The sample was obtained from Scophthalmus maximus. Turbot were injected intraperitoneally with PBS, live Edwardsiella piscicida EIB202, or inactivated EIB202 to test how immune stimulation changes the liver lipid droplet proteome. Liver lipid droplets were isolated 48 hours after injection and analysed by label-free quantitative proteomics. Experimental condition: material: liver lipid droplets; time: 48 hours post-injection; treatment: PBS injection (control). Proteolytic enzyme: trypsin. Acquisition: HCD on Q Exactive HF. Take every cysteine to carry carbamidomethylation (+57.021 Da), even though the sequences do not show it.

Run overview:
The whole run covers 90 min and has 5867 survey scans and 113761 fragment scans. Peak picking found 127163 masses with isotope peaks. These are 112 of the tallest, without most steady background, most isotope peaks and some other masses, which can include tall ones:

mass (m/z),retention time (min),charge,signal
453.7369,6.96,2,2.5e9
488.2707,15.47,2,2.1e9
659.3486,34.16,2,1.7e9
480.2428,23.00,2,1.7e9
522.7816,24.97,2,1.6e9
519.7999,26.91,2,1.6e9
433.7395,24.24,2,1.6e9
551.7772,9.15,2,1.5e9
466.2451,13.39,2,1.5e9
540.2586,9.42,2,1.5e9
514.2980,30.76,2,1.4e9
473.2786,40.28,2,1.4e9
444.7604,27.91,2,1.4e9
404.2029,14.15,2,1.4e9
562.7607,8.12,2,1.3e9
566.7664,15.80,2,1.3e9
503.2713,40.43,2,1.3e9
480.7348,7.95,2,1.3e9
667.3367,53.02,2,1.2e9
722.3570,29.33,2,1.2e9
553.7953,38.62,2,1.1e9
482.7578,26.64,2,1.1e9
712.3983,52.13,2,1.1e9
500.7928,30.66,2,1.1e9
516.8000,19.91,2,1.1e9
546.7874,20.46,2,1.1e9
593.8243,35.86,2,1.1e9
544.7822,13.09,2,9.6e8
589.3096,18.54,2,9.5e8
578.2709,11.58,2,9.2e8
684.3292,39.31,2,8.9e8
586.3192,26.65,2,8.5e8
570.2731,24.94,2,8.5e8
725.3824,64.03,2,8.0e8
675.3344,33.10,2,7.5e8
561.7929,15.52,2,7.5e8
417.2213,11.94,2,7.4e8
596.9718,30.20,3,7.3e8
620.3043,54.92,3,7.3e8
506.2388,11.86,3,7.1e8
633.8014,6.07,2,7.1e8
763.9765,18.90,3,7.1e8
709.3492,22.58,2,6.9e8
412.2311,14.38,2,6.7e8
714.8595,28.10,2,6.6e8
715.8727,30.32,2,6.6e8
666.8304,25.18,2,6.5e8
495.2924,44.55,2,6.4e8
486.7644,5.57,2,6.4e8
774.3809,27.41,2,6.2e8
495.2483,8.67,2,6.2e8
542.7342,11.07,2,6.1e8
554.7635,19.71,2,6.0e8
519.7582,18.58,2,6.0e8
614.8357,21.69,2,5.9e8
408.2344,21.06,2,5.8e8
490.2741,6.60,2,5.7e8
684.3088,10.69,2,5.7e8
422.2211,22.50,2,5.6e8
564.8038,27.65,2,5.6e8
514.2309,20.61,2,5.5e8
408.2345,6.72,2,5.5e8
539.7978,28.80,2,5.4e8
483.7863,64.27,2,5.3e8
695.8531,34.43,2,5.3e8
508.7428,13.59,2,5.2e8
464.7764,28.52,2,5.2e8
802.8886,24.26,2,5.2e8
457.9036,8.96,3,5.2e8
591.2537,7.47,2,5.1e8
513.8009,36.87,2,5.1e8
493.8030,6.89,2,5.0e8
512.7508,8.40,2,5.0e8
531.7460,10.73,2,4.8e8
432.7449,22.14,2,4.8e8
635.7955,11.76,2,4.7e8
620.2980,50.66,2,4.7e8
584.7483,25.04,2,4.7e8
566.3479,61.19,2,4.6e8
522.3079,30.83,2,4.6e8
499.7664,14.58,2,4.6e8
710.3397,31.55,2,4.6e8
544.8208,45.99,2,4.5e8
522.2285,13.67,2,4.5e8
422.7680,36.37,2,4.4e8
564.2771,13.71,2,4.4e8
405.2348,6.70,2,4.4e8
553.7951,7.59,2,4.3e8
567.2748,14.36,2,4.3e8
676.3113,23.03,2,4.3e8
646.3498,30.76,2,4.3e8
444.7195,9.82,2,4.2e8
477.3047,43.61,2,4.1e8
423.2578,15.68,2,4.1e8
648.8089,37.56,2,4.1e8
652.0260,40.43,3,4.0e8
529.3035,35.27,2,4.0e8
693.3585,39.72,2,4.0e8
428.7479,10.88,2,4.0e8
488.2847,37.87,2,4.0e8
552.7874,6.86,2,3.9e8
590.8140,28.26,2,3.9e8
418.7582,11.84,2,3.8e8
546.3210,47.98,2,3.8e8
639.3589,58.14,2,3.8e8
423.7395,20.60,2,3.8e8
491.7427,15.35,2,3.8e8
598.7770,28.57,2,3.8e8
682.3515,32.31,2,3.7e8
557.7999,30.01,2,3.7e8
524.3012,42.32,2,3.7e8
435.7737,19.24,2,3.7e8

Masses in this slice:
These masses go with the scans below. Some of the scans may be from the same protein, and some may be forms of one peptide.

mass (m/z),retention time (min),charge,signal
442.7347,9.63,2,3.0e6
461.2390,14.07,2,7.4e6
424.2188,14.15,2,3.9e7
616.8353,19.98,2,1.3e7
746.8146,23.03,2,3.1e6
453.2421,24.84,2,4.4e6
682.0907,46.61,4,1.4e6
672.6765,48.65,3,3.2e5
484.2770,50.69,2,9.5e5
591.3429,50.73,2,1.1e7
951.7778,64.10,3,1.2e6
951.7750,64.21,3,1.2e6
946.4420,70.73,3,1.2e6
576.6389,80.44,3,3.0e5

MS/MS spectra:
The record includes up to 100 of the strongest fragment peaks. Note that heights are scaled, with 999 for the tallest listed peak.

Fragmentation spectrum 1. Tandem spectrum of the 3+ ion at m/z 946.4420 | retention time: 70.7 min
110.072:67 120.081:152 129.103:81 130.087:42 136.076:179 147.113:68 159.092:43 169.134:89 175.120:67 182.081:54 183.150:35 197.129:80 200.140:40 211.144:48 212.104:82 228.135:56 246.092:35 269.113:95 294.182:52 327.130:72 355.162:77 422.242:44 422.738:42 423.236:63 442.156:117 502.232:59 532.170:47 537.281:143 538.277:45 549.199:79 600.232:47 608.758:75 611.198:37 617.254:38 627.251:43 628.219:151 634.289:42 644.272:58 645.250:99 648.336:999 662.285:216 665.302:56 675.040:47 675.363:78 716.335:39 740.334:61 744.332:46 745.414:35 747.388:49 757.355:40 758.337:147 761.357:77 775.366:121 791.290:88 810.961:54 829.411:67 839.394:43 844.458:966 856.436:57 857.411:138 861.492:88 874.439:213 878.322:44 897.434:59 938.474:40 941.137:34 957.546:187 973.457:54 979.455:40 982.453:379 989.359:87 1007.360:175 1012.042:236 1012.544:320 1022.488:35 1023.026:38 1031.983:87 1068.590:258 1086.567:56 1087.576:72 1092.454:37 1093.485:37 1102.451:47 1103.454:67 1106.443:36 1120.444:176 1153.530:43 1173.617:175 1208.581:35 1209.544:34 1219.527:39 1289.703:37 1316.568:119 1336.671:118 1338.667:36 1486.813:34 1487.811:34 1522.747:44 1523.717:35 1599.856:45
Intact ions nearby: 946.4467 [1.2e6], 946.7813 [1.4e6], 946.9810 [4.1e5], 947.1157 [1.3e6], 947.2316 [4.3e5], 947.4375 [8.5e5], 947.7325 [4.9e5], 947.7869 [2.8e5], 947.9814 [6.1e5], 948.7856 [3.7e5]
Fragment ions: y1 +K (147.113) | y2 +F (294.182) | y3 +Q (422.242) | y5 +PE (648.336) | y7 +PV (844.458) | y7^2 (422.738) | y8 +L (957.546) | y10 +SE (1173.617) | y11 +Y (1336.671) | y13 +GE (1522.747) | y17^2 (982.453) | y18^2 +V (1031.983) | b5 (549.199) | b6 +I (662.285) | b7 +L (775.366) | b8 +V (874.439) | y1-H2O (129.103) | y1-NH3 (130.087) | y17-H2O^2 (973.457) | b5-NH3 (532.170) | b6-H2O (644.272) | b6-NH3 (645.250) | b7-H2O (757.355) | b7-NH3 (758.337) | b8-NH3 (857.411) | a6 (634.289) | internal VP-CO (169.134) | internal LP-CO (183.150) | internal VP (197.129) | internal NI-CO (200.140) | internal LP (211.144) | internal PN (212.104) | internal NI (228.135) | internal MN (246.092) | internal PND (327.130) | internal PEQ (355.162) | internal PNDD (442.156) | internal PEQF (502.232) | internal PNDDGE (628.219) | F immonium (120.081) | Y immonium (136.076)
Best match: SSEMNILVPNDDGEYSELPVPEQFK
Confidence in the match: 99%
Other contenders: none close
From: Adenylyl cyclase-associated protein (F2P81_023220, A0A6A4RWY2)

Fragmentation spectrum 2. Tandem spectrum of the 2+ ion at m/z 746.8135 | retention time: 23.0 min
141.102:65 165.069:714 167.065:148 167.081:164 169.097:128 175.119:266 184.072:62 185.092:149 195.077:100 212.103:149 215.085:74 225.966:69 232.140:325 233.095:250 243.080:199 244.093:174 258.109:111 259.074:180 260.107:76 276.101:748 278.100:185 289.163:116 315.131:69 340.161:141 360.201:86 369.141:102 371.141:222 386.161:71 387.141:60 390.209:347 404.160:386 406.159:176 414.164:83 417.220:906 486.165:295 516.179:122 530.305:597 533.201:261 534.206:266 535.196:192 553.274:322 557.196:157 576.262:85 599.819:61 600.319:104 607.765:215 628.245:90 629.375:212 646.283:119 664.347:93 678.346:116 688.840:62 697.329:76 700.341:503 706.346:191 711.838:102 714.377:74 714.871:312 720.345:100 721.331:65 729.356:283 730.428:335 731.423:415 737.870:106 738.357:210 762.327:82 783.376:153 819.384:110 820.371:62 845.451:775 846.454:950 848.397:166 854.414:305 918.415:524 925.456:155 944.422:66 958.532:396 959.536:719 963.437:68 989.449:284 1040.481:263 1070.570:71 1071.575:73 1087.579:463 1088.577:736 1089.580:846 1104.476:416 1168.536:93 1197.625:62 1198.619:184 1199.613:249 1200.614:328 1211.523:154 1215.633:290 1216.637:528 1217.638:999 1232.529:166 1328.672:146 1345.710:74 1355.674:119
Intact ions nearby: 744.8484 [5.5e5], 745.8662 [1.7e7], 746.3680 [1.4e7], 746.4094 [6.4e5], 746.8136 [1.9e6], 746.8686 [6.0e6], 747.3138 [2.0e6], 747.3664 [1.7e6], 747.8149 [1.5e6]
Fragment ions: y1 +R (175.119) | y2 +N (289.163) | y3 +T (390.209) | y4 +Y (553.274) | y5 +F (700.341) | y7 +AM[Oxidation] (918.415) | y8 +A (989.449) | y9 +D (1104.476) | y10 +Q (1232.529) | y6-CH4SO (783.376) | y7-CH4SO (854.414) | y8-CH4SO (925.456) | y9-CH4SO (1040.481) | y10-CH4SO (1168.536) | y10-H2O^2 (607.765) | b2-H2O (243.080) | b3-H2O (371.141) | b4-H2O (486.165) | b6-H2O (628.245) | a2 (233.095)
Best match: EMQDAAM[Oxidation]FYTNR
Confidence in the match: 99%
Other contenders: none close
From: Adenylyl cyclase-associated protein (F2P81_023220, A0A6A4RWY2)
Probably co-isolated: M[Oxidation]QQEIDTVIGQGR (2+, m/z 745.87): y2 (232.140) | b2 (276.101) | y3 (360.201) | b3 (404.160) | y4 (417.220) | y5 (530.305) | b4 (533.201) | y6 (629.375) | b5 (646.283) | y8 (845.451) | y9 (958.532) | y10 (1087.579) | y11 (1215.633)

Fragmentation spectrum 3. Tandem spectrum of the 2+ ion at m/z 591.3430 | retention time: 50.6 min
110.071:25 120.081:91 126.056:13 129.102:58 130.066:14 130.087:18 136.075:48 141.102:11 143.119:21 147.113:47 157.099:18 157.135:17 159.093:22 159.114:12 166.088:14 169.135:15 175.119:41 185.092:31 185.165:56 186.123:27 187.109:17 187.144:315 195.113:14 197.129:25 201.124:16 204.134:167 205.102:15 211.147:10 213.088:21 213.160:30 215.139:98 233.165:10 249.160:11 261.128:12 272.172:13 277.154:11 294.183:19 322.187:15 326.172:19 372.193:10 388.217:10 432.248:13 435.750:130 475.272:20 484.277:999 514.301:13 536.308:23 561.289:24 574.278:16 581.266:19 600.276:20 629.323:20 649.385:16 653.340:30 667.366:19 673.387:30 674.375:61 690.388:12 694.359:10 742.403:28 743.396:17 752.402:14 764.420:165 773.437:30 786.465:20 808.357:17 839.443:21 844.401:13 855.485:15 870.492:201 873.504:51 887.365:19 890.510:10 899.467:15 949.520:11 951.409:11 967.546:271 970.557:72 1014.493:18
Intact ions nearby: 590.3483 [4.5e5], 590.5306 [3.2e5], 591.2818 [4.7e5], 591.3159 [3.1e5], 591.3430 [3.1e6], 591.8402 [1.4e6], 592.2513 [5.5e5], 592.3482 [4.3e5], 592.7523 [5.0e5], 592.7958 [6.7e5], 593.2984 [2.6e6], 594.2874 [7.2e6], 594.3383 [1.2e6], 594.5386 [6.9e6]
Fragment ions: y1 +K (147.113) | y2 +G (204.134) | y4 +LD (432.248) | y5 +E (561.289) | y6 +L (674.375) | y7 +V (773.437) | y8 +P (870.492) | y8^2 (435.750) | y9 +P (967.546) | y9^2 (484.277) | b2 +TL (215.139) | y1-H2O (129.102) | y1-NH3 (130.087) | y2-H2O (186.123) | y2-NH3 (187.109) | y9-H2O^2 (475.272) | b2-H2O (197.129) | b3-H2O (294.183) | a2 (187.144) | internal VL-CO (185.165) | internal PP (195.113) | internal VL (213.160) | internal PPVLE (536.308) | internal PVLELD (667.366)
Best match: TLPPVLELDGK
Confidence in the match: 99%
Other contenders: none close
From: Adenylyl cyclase-associated protein (F2P81_023220, A0A6A4RWY2)

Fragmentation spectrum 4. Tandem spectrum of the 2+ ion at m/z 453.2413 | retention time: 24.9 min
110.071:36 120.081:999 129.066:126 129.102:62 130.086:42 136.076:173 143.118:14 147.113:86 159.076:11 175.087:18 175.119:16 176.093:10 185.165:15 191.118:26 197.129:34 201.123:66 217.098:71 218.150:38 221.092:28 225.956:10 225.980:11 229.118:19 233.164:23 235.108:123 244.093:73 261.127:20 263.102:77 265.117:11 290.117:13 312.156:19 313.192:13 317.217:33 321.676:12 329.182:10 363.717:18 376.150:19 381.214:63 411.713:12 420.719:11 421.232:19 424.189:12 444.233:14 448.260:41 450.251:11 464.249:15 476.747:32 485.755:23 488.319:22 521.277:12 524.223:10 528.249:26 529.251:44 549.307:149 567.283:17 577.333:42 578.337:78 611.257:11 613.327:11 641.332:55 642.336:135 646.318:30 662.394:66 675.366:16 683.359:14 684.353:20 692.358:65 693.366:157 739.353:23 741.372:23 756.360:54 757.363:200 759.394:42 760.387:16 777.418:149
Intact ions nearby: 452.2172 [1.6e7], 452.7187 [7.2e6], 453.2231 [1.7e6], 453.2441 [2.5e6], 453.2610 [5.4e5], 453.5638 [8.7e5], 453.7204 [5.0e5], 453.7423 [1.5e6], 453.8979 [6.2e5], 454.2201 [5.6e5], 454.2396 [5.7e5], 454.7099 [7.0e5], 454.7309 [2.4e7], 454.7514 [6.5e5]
Fragment ions: y1 +K (147.113) | y3 +GL (317.217) | y4 +M (448.260) | y5 +T (549.307) | y6 +I (662.394) | y7 +D (777.418) | b2 +GA (129.066) | b3 +D (244.093) | y1-H2O (129.102) | y1-NH3 (130.086) | y7-NH3 (760.387) | parent-H2O^2 (444.233) | internal TMG (290.117)
Best match: GADITMGLK
Confidence in the match: 99%
Other contenders: none close
From: Adenylyl cyclase-associated protein (F2P81_023220, A0A6A4RWY2)

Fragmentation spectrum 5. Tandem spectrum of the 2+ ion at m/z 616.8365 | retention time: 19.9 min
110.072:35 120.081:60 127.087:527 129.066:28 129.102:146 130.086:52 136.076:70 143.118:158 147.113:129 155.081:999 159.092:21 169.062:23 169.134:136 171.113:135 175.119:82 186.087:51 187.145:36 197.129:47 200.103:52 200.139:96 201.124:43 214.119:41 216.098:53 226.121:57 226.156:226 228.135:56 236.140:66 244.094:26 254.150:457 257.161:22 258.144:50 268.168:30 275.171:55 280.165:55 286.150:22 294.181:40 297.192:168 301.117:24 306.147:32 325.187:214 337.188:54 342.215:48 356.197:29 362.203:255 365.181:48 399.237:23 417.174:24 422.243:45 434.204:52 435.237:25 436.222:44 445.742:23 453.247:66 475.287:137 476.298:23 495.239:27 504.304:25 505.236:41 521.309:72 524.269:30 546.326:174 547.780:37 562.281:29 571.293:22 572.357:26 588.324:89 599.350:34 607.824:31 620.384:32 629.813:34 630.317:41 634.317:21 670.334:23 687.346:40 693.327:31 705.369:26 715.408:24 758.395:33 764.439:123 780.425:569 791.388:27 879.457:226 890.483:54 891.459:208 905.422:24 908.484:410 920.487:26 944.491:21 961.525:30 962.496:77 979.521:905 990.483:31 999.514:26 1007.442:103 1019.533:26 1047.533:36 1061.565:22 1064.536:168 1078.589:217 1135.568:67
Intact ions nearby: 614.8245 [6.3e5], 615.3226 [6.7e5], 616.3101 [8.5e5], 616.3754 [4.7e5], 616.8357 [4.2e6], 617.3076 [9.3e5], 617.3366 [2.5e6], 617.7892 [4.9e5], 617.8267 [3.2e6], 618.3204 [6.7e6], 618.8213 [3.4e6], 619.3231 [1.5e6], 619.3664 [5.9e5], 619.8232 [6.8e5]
Fragment ions: y1 +K (147.113) | y2 +Q (275.171) | y3 +S (362.203) | y4 +L (475.287) | y5 +A (546.326) | y7 +YA (780.425) | y8 +Q (908.484) | y9 +A (979.521) | y10 +V (1078.589) | y11^2 +P (588.324) | b2 +GP (155.081) | b3 +V (254.150) | b4 +A (325.187) | b5 +Q (453.247) | b7 +YA (687.346) | y1-H2O (129.102) | y1-NH3 (130.086) | y2-H2O (257.161) | y2-NH3 (258.144) | y6-H2O (599.350) | y8-NH3 (891.459) | y8-H2O^2 (445.742) | y9-NH3 (962.496) | y10-NH3 (1061.565) | b3-H2O (236.140) | b5-H2O (435.237) | b5-NH3 (436.222) | a2 (127.087) | a3 (226.156) | a4 (297.192) | parent-H2O^2 (607.824) | internal VA-CO (143.118) | internal PV-CO (169.134) | internal VA (171.113) | internal PV (197.129) | internal AQ (200.103) | internal LS (201.124) | internal SQ (216.098) | internal YAA (306.147) | internal AQYA (434.204) | Y immonium (136.076)
Best match: GPVAQYAALSQK
Confidence in the match: 99%
Other contenders: none close
From: Adenylyl cyclase-associated protein (F2P81_023220, A0A6A4RWY2)

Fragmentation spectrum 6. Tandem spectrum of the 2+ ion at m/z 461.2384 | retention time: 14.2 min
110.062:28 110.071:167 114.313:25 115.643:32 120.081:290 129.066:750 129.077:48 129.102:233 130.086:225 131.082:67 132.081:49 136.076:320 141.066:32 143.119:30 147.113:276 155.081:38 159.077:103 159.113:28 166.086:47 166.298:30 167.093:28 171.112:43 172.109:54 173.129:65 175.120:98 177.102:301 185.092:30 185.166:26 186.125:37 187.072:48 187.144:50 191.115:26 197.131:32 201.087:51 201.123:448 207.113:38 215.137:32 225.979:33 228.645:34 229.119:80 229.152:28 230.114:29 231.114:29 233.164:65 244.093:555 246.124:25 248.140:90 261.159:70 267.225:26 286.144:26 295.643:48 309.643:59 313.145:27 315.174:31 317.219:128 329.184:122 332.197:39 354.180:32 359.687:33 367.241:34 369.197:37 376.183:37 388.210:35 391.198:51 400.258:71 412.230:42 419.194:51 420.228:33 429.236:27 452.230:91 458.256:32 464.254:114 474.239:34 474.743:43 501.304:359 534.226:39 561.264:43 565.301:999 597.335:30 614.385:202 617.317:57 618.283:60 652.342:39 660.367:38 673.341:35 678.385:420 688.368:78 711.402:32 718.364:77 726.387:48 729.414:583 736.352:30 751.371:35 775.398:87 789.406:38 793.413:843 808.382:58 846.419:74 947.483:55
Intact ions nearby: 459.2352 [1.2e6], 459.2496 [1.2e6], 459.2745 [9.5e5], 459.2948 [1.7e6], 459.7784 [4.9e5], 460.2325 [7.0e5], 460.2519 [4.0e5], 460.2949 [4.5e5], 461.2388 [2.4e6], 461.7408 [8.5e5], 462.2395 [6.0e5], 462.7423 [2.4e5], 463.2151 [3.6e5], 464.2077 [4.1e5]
Against scan 4, this peptide measures about 15.99 Da heavier. Shared peaks include scan 4's b2, b3, y1 and y3. Moved by the same mass: scan 4's y4 to 464.254, y5 to 565.301, y6 to 678.385, y7 to 793.413.
Fragment ions: y1 +K (147.113) | y3 +GL (317.219) | y4 +M[Oxidation] (464.254) | y5 +T (565.301) | y6 +I (678.385) | y7 +D (793.413) | b2 +GA (129.066) | b3 +D (244.093) | y1-H2O (129.102) | y1-NH3 (130.086) | y4-CH4SO (400.258) | y5-CH4SO (501.304) | y6-CH4SO (614.385) | y7-CH4SO (729.414) | y7-H2O (775.398) | parent-H2O^2 (452.230) | internal GL-CO (143.119) | internal AD-CO (159.077) | internal GL (171.112) | internal AD (187.072) | internal IT-CO (187.144) | internal DI-CO (201.123) | internal IT (215.137) | internal DI (229.119) | internal ITM[Oxidation]G (419.194)
Best match: GADITM[Oxidation]GLK
Confidence in the match: 99%
Other contenders: none close
From: Adenylyl cyclase-associated protein (F2P81_023220, A0A6A4RWY2)

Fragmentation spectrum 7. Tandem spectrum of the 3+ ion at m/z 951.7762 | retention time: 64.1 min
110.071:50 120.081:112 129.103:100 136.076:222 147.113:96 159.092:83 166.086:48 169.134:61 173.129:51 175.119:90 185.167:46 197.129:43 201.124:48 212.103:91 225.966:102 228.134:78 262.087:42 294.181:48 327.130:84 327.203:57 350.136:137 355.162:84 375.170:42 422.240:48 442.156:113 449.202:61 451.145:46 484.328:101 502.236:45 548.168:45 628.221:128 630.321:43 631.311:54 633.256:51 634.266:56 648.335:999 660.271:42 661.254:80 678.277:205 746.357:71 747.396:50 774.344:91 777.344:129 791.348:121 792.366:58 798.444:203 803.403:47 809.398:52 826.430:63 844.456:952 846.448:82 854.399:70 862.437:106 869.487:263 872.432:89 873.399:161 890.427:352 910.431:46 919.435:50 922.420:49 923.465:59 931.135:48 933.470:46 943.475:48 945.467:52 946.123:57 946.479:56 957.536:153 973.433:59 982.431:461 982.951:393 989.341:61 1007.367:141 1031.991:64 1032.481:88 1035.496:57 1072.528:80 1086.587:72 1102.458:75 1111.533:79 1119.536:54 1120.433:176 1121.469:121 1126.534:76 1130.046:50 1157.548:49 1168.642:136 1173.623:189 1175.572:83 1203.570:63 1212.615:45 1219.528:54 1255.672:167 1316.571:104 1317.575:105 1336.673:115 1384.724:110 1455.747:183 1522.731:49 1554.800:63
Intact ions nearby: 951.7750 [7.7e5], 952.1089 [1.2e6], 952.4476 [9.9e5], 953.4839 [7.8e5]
Against scan 1, the neutral mass is about 16.00 Da heavier. Recurring here: that scan's y5, y7, y8, y10, y11, y13, y17^2 and y18^2. Shifted by that mass: that scan's b6 to 678.277, b8 to 890.427.
Fragment ions: y1 +K (147.113) | y2 +F (294.181) | y3 +Q (422.240) | y5 +PE (648.335) | y6 +V (747.396) | y7 +P (844.456) | y8 +L (957.536) | y9 +E (1086.587) | y10 +S (1173.623) | y11 +Y (1336.673) | y13 +GE (1522.731) | y17^2 (982.431) | y18^2 +V (1031.991) | b4 (451.145) | b6 +NI (678.277) | b7 +L (791.348) | b8 +V (890.427) | y1-H2O (129.103) | y5-H2O (630.321) | y5-NH3 (631.311) | y7-H2O (826.430) | y17-H2O^2 (973.433) | b5-NH3 (548.168) | b6-H2O (660.271) | b6-NH3 (661.254) | b7-NH3 (774.344) | b8-H2O (872.432) | b8-NH3 (873.399) | a8 (862.437) | internal VP-CO (169.134) | internal VP (197.129) | internal PN (212.103) | internal NI (228.134) | internal M[Oxidation]N (262.087) | internal PND (327.130) | internal GEY (350.136) | internal PEQ (355.162) | internal M[Oxidation]NI (375.170) | internal PNDD (442.156) | internal PNDDGE (628.221) | F immonium (120.081) | Y immonium (136.076)
Best match: SSEM[Oxidation]NILVPNDDGEYSELPVPEQFK
Confidence in the match: 99%
Other contenders: none close
From: Adenylyl cyclase-associated protein (F2P81_023220, A0A6A4RWY2)

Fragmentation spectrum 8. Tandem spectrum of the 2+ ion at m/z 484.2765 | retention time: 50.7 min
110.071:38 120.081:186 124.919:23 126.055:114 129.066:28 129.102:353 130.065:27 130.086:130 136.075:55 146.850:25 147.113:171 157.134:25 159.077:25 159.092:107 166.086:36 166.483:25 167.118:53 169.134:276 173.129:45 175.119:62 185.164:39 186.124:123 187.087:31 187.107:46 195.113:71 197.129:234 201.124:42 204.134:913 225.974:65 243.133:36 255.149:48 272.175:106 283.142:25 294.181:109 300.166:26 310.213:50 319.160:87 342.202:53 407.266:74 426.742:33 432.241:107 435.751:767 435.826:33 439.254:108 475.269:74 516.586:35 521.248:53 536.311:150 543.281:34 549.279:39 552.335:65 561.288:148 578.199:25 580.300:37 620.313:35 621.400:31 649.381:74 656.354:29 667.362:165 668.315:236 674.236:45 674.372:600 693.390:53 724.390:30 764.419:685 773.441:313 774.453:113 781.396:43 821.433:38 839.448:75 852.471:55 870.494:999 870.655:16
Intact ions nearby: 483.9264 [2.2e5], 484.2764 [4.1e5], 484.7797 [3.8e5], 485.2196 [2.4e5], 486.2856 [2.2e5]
Compared with scan 3, this peptide measures about 214.13 Da lighter. The peaks in common include scan 3's y1, y2, y4, y5, y6, y7, y8 and y8^2.
Fragment ions: y1 +K (147.113) | y2 +G (204.134) | y3 +D (319.160) | y4 +L (432.241) | y5 +E (561.288) | y6 +L (674.372) | y7 +V (773.441) | y8 +P (870.494) | y8^2 (435.751) | b2 +PP (195.113) | b3 +V (294.181) | b4 +L (407.266) | b5 +E (536.311) | b7 +LD (764.419) | b8 +G (821.433) | y1-H2O (129.102) | y1-NH3 (130.086) | y2-H2O (186.124) | y2-NH3 (187.107) | y5-H2O (543.281) | y8-H2O^2 (426.742) | a2 (167.118) | parent-H2O^2 (475.269) | internal PV-CO (169.134) | internal PV (197.129) | internal LE (243.133) | internal PVL (310.213) | internal VLE (342.202) | internal PVLE (439.254) | internal PVLELD (667.362)
Best match: PPVLELDGK
Confidence in the match: 99%
Other contenders: none close
From: Adenylyl cyclase-associated protein (F2P81_023220, A0A6A4RWY2)

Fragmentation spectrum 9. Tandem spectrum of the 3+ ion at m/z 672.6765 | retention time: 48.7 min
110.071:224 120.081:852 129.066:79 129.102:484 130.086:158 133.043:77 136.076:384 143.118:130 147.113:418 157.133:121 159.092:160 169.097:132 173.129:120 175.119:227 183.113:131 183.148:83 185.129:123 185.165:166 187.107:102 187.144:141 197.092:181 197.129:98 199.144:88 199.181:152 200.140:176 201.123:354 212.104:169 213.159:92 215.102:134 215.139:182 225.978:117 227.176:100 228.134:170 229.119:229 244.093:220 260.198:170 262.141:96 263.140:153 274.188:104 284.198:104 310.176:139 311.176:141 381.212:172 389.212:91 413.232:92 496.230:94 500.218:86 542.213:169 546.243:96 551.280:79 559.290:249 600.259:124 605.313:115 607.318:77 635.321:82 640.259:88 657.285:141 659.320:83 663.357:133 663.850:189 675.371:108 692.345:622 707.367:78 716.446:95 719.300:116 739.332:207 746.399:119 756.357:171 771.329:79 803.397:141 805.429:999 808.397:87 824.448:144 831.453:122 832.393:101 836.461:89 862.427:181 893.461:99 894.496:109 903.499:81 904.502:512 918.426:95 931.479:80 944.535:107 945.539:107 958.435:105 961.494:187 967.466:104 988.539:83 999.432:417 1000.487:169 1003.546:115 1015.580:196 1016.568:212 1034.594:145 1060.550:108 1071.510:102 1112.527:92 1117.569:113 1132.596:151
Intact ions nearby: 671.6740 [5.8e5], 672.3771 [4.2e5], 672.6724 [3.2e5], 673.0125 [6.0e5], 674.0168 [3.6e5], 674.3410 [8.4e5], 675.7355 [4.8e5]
Fragment ions: y1 +K (147.113) | y2 +L (260.198) | y5 +DTE (605.313) | y6 +S (692.345) | y7 +I (805.429) | y8 +V (904.502) | y10 +DL (1132.596) | b2 +VE (229.119) | b5 +NQE (600.259) | b6 +G (657.285) | b7 +V (756.357) | b9 +QD (999.432) | b10 +L (1112.527) | y1-H2O (129.102) | y1-NH3 (130.086) | b6-NH3 (640.259) | b7-NH3 (739.332) | a2 (201.123)
Best match: VENQEGVQDLVISDTELK
Confidence in the match: 99%
Other contenders: none close
From: Adenylyl cyclase-associated protein (F2P81_023220, A0A6A4RWY2)

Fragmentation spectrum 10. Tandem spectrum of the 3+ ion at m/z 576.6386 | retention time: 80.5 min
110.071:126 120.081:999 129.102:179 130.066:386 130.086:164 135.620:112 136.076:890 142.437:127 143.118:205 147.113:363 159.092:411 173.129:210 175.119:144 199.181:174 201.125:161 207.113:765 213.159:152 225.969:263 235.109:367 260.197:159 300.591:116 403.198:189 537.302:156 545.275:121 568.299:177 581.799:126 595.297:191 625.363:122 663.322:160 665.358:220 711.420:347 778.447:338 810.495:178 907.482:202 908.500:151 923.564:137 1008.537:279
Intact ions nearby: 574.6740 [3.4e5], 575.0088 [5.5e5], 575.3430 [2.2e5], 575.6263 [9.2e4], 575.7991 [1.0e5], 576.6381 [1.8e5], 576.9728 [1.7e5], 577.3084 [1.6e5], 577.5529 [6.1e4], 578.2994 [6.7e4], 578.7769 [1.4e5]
Fragment ions: y1 +K (147.113) | y2 +I (260.197) | y4 +NY (537.302) | y5 +Q (665.358) | y6 +L (778.447) | y7 +E (907.482) | y8 +T (1008.537) | b2 +AY (235.109) | y1-H2O (129.102) | y1-NH3 (130.086) | b4-H2O (403.198) | a2 (207.113) | internal SI-CO (173.129) | internal SI (201.125) | Y immonium (136.076) | W immonium (159.092)
Best match: AYVSIWTELQNYIK
Confidence in the match: 99%
Other contenders: none close
From: Adenylyl cyclase-associated protein (F2P81_023220, A0A6A4RWY2)

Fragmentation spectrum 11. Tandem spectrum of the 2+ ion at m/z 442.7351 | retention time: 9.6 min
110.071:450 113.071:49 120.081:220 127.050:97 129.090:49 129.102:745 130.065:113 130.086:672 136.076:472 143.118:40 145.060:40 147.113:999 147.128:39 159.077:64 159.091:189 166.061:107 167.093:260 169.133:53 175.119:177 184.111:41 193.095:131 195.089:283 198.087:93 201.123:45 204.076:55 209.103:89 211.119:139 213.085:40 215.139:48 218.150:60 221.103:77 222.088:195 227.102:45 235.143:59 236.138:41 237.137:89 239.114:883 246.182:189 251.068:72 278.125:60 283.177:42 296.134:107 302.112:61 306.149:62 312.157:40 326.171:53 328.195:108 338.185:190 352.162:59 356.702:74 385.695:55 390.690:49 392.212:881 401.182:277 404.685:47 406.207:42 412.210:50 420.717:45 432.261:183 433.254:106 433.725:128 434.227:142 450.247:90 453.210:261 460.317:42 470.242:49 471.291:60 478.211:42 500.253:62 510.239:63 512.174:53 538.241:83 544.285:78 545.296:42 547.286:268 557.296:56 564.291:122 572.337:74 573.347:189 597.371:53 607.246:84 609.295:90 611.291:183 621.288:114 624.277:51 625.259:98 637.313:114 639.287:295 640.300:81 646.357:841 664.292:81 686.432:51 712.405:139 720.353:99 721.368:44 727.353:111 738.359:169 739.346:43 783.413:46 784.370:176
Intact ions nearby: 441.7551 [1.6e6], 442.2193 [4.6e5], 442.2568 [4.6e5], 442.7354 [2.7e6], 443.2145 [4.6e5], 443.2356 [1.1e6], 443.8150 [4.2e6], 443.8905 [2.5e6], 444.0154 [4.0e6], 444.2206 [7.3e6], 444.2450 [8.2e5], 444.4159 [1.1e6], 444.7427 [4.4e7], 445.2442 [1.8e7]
Fragment ions: y1 +K (147.113) | y2 +V (246.182) | y3 +W (432.261) | y4 +D (547.286) | y5 +V (646.357) | y6 +H (783.413) | y6^2 (392.212) | b2 +TH (239.114) | b3 +V (338.185) | b4 +D (453.210) | b5 +W (639.287) | b6 +V (738.359) | y1-H2O (129.102) | y1-NH3 (130.086) | b2-H2O (221.103) | b6-H2O (720.353) | a2 (211.119) | a5 (611.291) | parent-NH3^2 (434.227) | internal HV (237.137) | internal DW (302.112) | internal HVD (352.162) | internal VDW (401.182) | internal VDWV (500.253) | internal HVDW (538.241) | H immonium (110.071) | W immonium (159.091)
Best match: THVDWVK
Confidence in the match: 99%
Other contenders: none close
From: Adenylyl cyclase-associated protein (F2P81_023220, A0A6A4RWY2)

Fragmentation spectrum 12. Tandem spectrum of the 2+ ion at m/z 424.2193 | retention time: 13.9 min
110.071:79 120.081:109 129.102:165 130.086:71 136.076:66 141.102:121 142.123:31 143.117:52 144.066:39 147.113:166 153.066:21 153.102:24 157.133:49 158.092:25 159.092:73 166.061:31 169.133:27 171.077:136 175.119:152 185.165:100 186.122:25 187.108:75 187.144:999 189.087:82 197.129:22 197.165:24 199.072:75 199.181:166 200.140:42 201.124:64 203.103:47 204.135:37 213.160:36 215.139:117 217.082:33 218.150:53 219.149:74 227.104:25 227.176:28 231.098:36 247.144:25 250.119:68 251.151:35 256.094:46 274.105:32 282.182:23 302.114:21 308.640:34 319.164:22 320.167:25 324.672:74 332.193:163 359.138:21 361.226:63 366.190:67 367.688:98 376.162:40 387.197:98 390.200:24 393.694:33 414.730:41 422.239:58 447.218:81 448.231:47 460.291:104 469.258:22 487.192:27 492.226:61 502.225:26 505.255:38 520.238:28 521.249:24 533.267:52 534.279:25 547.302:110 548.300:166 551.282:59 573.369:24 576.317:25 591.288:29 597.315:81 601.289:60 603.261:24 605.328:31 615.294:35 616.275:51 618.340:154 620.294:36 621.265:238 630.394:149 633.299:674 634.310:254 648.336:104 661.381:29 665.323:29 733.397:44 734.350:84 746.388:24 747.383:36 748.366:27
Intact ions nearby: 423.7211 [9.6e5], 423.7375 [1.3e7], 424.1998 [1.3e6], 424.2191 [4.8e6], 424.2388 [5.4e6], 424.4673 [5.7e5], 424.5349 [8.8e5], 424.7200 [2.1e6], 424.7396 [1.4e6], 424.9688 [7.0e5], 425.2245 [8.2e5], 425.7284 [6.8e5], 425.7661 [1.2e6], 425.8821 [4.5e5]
Fragment ions: y1 +K (147.113) | y3 +GQ (332.193) | y4 +D (447.218) | y5 +W (633.299) | y6 +I (746.388) | b2 +TI (215.139) | y1-H2O (129.102) | y1-NH3 (130.086) | y5-H2O (615.294) | y5-NH3 (616.275) | y5-NH3^2 (308.640) | b2-H2O (197.129) | a2 (187.144) | internal WDG (359.138) | internal WDGQ (487.192) | W immonium (159.092)
Best match: TIWDGQK
Confidence in the match: 95%
Other contenders: none close
From: Adenylyl cyclase-associated protein (F2P81_023220, A0A6A4RWY2)

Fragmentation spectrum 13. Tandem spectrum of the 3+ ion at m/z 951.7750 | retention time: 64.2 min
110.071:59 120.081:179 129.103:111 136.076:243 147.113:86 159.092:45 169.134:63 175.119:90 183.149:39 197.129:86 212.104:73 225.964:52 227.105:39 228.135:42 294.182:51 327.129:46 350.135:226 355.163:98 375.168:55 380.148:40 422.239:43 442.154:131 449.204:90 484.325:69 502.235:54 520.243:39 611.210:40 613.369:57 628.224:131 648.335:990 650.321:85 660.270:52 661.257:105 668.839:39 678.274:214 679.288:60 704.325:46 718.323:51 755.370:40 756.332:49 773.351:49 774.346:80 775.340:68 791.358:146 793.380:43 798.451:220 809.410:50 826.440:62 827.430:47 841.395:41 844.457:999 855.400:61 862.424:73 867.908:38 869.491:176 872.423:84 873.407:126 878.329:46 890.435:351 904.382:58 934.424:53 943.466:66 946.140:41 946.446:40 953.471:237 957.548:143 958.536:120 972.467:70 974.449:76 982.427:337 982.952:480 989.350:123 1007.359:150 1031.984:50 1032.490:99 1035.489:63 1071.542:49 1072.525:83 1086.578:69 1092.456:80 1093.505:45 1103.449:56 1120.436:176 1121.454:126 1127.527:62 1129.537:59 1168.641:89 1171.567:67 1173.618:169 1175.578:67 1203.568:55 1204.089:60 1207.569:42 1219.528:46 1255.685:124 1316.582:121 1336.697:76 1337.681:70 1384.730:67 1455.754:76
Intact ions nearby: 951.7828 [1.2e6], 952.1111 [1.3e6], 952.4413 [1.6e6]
The same precursor as scan 7 and at about the same time. Recurring here: scan 7's y3, y5, y7, y8, y9, y10, y11 and y18^2.
Fragment ions: y1 +K (147.113) | y2 +F (294.182) | y3 +Q (422.239) | y5 +PE (648.335) | y7 +PV (844.457) | y8 +L (957.548) | y9 +E (1086.578) | y10 +S (1173.618) | y11 +Y (1336.697) | y11^2 (668.839) | y18^2 (1031.984) | b6 (678.274) | b7 +L (791.358) | b8 +V (890.435) | y1-H2O (129.103) | y7-H2O (826.440) | y7-NH3 (827.430) | y15-H2O^2 (867.908) | b6-H2O (660.270) | b6-NH3 (661.257) | b7-H2O (773.351) | b7-NH3 (774.346) | b8-H2O (872.423) | b8-NH3 (873.407) | internal VP-CO (169.134) | internal VP (197.129) | internal PN (212.104) | internal PE (227.105) | internal NI (228.135) | internal PND (327.129) | internal GEY (350.135) | internal PEQ (355.163) | internal M[Oxidation]NI (375.168) | internal EYS (380.148) | internal PNDD (442.154) | internal PNDDGE (628.224) | F immonium (120.081) | Y immonium (136.076) | y18^2 isotope (1032.490)
Best match: SSEM[Oxidation]NILVPNDDGEYSELPVPEQFK
Confidence in the match: 99%
Other contenders: none close
From: Adenylyl cyclase-associated protein (F2P81_023220, A0A6A4RWY2)

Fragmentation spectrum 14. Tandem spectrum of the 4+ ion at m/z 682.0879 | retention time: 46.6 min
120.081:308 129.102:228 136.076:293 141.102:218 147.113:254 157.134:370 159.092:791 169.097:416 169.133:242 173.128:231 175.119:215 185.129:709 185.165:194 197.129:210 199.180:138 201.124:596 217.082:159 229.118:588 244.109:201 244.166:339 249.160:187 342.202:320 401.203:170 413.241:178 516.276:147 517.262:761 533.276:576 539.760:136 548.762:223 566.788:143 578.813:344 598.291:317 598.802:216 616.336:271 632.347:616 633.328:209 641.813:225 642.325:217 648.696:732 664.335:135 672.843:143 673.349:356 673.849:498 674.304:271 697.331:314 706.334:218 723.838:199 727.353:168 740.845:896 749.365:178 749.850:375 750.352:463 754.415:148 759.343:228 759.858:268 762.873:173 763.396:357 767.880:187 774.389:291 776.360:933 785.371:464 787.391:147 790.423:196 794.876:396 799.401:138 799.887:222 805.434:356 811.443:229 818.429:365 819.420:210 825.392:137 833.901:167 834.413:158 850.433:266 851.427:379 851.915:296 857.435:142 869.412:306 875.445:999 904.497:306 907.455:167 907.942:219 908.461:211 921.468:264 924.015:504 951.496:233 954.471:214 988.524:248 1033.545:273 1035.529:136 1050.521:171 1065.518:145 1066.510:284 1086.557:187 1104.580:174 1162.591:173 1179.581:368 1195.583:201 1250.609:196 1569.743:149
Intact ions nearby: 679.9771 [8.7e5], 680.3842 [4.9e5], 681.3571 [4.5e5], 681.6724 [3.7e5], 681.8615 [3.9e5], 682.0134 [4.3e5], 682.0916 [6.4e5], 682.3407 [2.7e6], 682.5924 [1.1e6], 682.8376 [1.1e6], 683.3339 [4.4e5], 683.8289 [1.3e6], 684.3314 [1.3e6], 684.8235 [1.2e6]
Fragment ions: y1 +K (147.113) | y2 +P (244.166) | y5 +AM[Oxidation]A (533.276) | y6 +V (632.347) | y7 +W (818.429) | y8 +G (875.445) | y9 +L (988.524) | y11^2 +PA (578.813) | b10^2 (548.762) | b11 +V (1195.583) | b11^2 (598.291) | b12^2 +S (641.813) | b13^2 +E (706.334) | b14^2 +S (749.850) | b15 +A (1569.743) | b15^2 (785.371) | b16^2 +P (833.901) | b17^2 +A (869.412) | b19^2 +LG (954.471) | y1-H2O (129.102) | y7-NH3^2 (401.203) | y8-CH4SO (811.443) | b10-H2O^2 (539.760) | b13-H2O^2 (697.331) | b14-H2O^2 (740.845) | b15-H2O^2 (776.360) | b16-NH3^2 (825.392) | F immonium (120.081) | W immonium (159.092) | b14^2 isotope (750.352)
Best match: TSTHFNHLSAVSESAPALGWVAM[Oxidation]APK
Confidence in the match: 99%
Other contenders: none close
From: Adenylyl cyclase-associated protein (F2P81_023220, A0A6A4RWY2)

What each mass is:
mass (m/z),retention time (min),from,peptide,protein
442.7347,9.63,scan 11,THVDWVK,Adenylyl cyclase-associated protein (A0A6A4RWY2)
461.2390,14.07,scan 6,GADITM[Oxidation]GLK,Adenylyl cyclase-associated protein (A0A6A4RWY2)
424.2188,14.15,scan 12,TIWDGQK,Adenylyl cyclase-associated protein (A0A6A4RWY2)
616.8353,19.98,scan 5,GPVAQYAALSQK,Adenylyl cyclase-associated protein (A0A6A4RWY2)
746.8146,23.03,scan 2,EMQDAAM[Oxidation]FYTNR,Adenylyl cyclase-associated protein (A0A6A4RWY2)
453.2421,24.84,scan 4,GADITMGLK,Adenylyl cyclase-associated protein (A0A6A4RWY2)
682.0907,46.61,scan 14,TSTHFNHLSAVSESAPALGWVAM[Oxidation]APK,Adenylyl cyclase-associated protein (A0A6A4RWY2)
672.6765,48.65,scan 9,VENQEGVQDLVISDTELK,Adenylyl cyclase-associated protein (A0A6A4RWY2)
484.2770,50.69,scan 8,PPVLELDGK,Adenylyl cyclase-associated protein (A0A6A4RWY2)
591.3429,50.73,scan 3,TLPPVLELDGK,Adenylyl cyclase-associated protein (A0A6A4RWY2)
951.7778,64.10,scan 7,SSEM[Oxidation]NILVPNDDGEYSELPVPEQFK,Adenylyl cyclase-associated protein (A0A6A4RWY2)
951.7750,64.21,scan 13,SSEM[Oxidation]NILVPNDDGEYSELPVPEQFK,Adenylyl cyclase-associated protein (A0A6A4RWY2)
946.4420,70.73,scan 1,SSEMNILVPNDDGEYSELPVPEQFK,Adenylyl cyclase-associated protein (A0A6A4RWY2)
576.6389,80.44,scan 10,AYVSIWTELQNYIK,Adenylyl cyclase-associated protein (A0A6A4RWY2)

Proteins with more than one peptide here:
- Scans 1, 2, 3, 4, 5, 6, 7, 8, 9, 10, 11, 12, 13 and 14: 11 peptides of Adenylyl cyclase-associated protein (F2P81_023220, A0A6A4RWY2). These scans cover residues 68-79, 139-164, 171-182, 193-213, 284-292, 335-345, 349-366 and 452-483 of its 493 residues.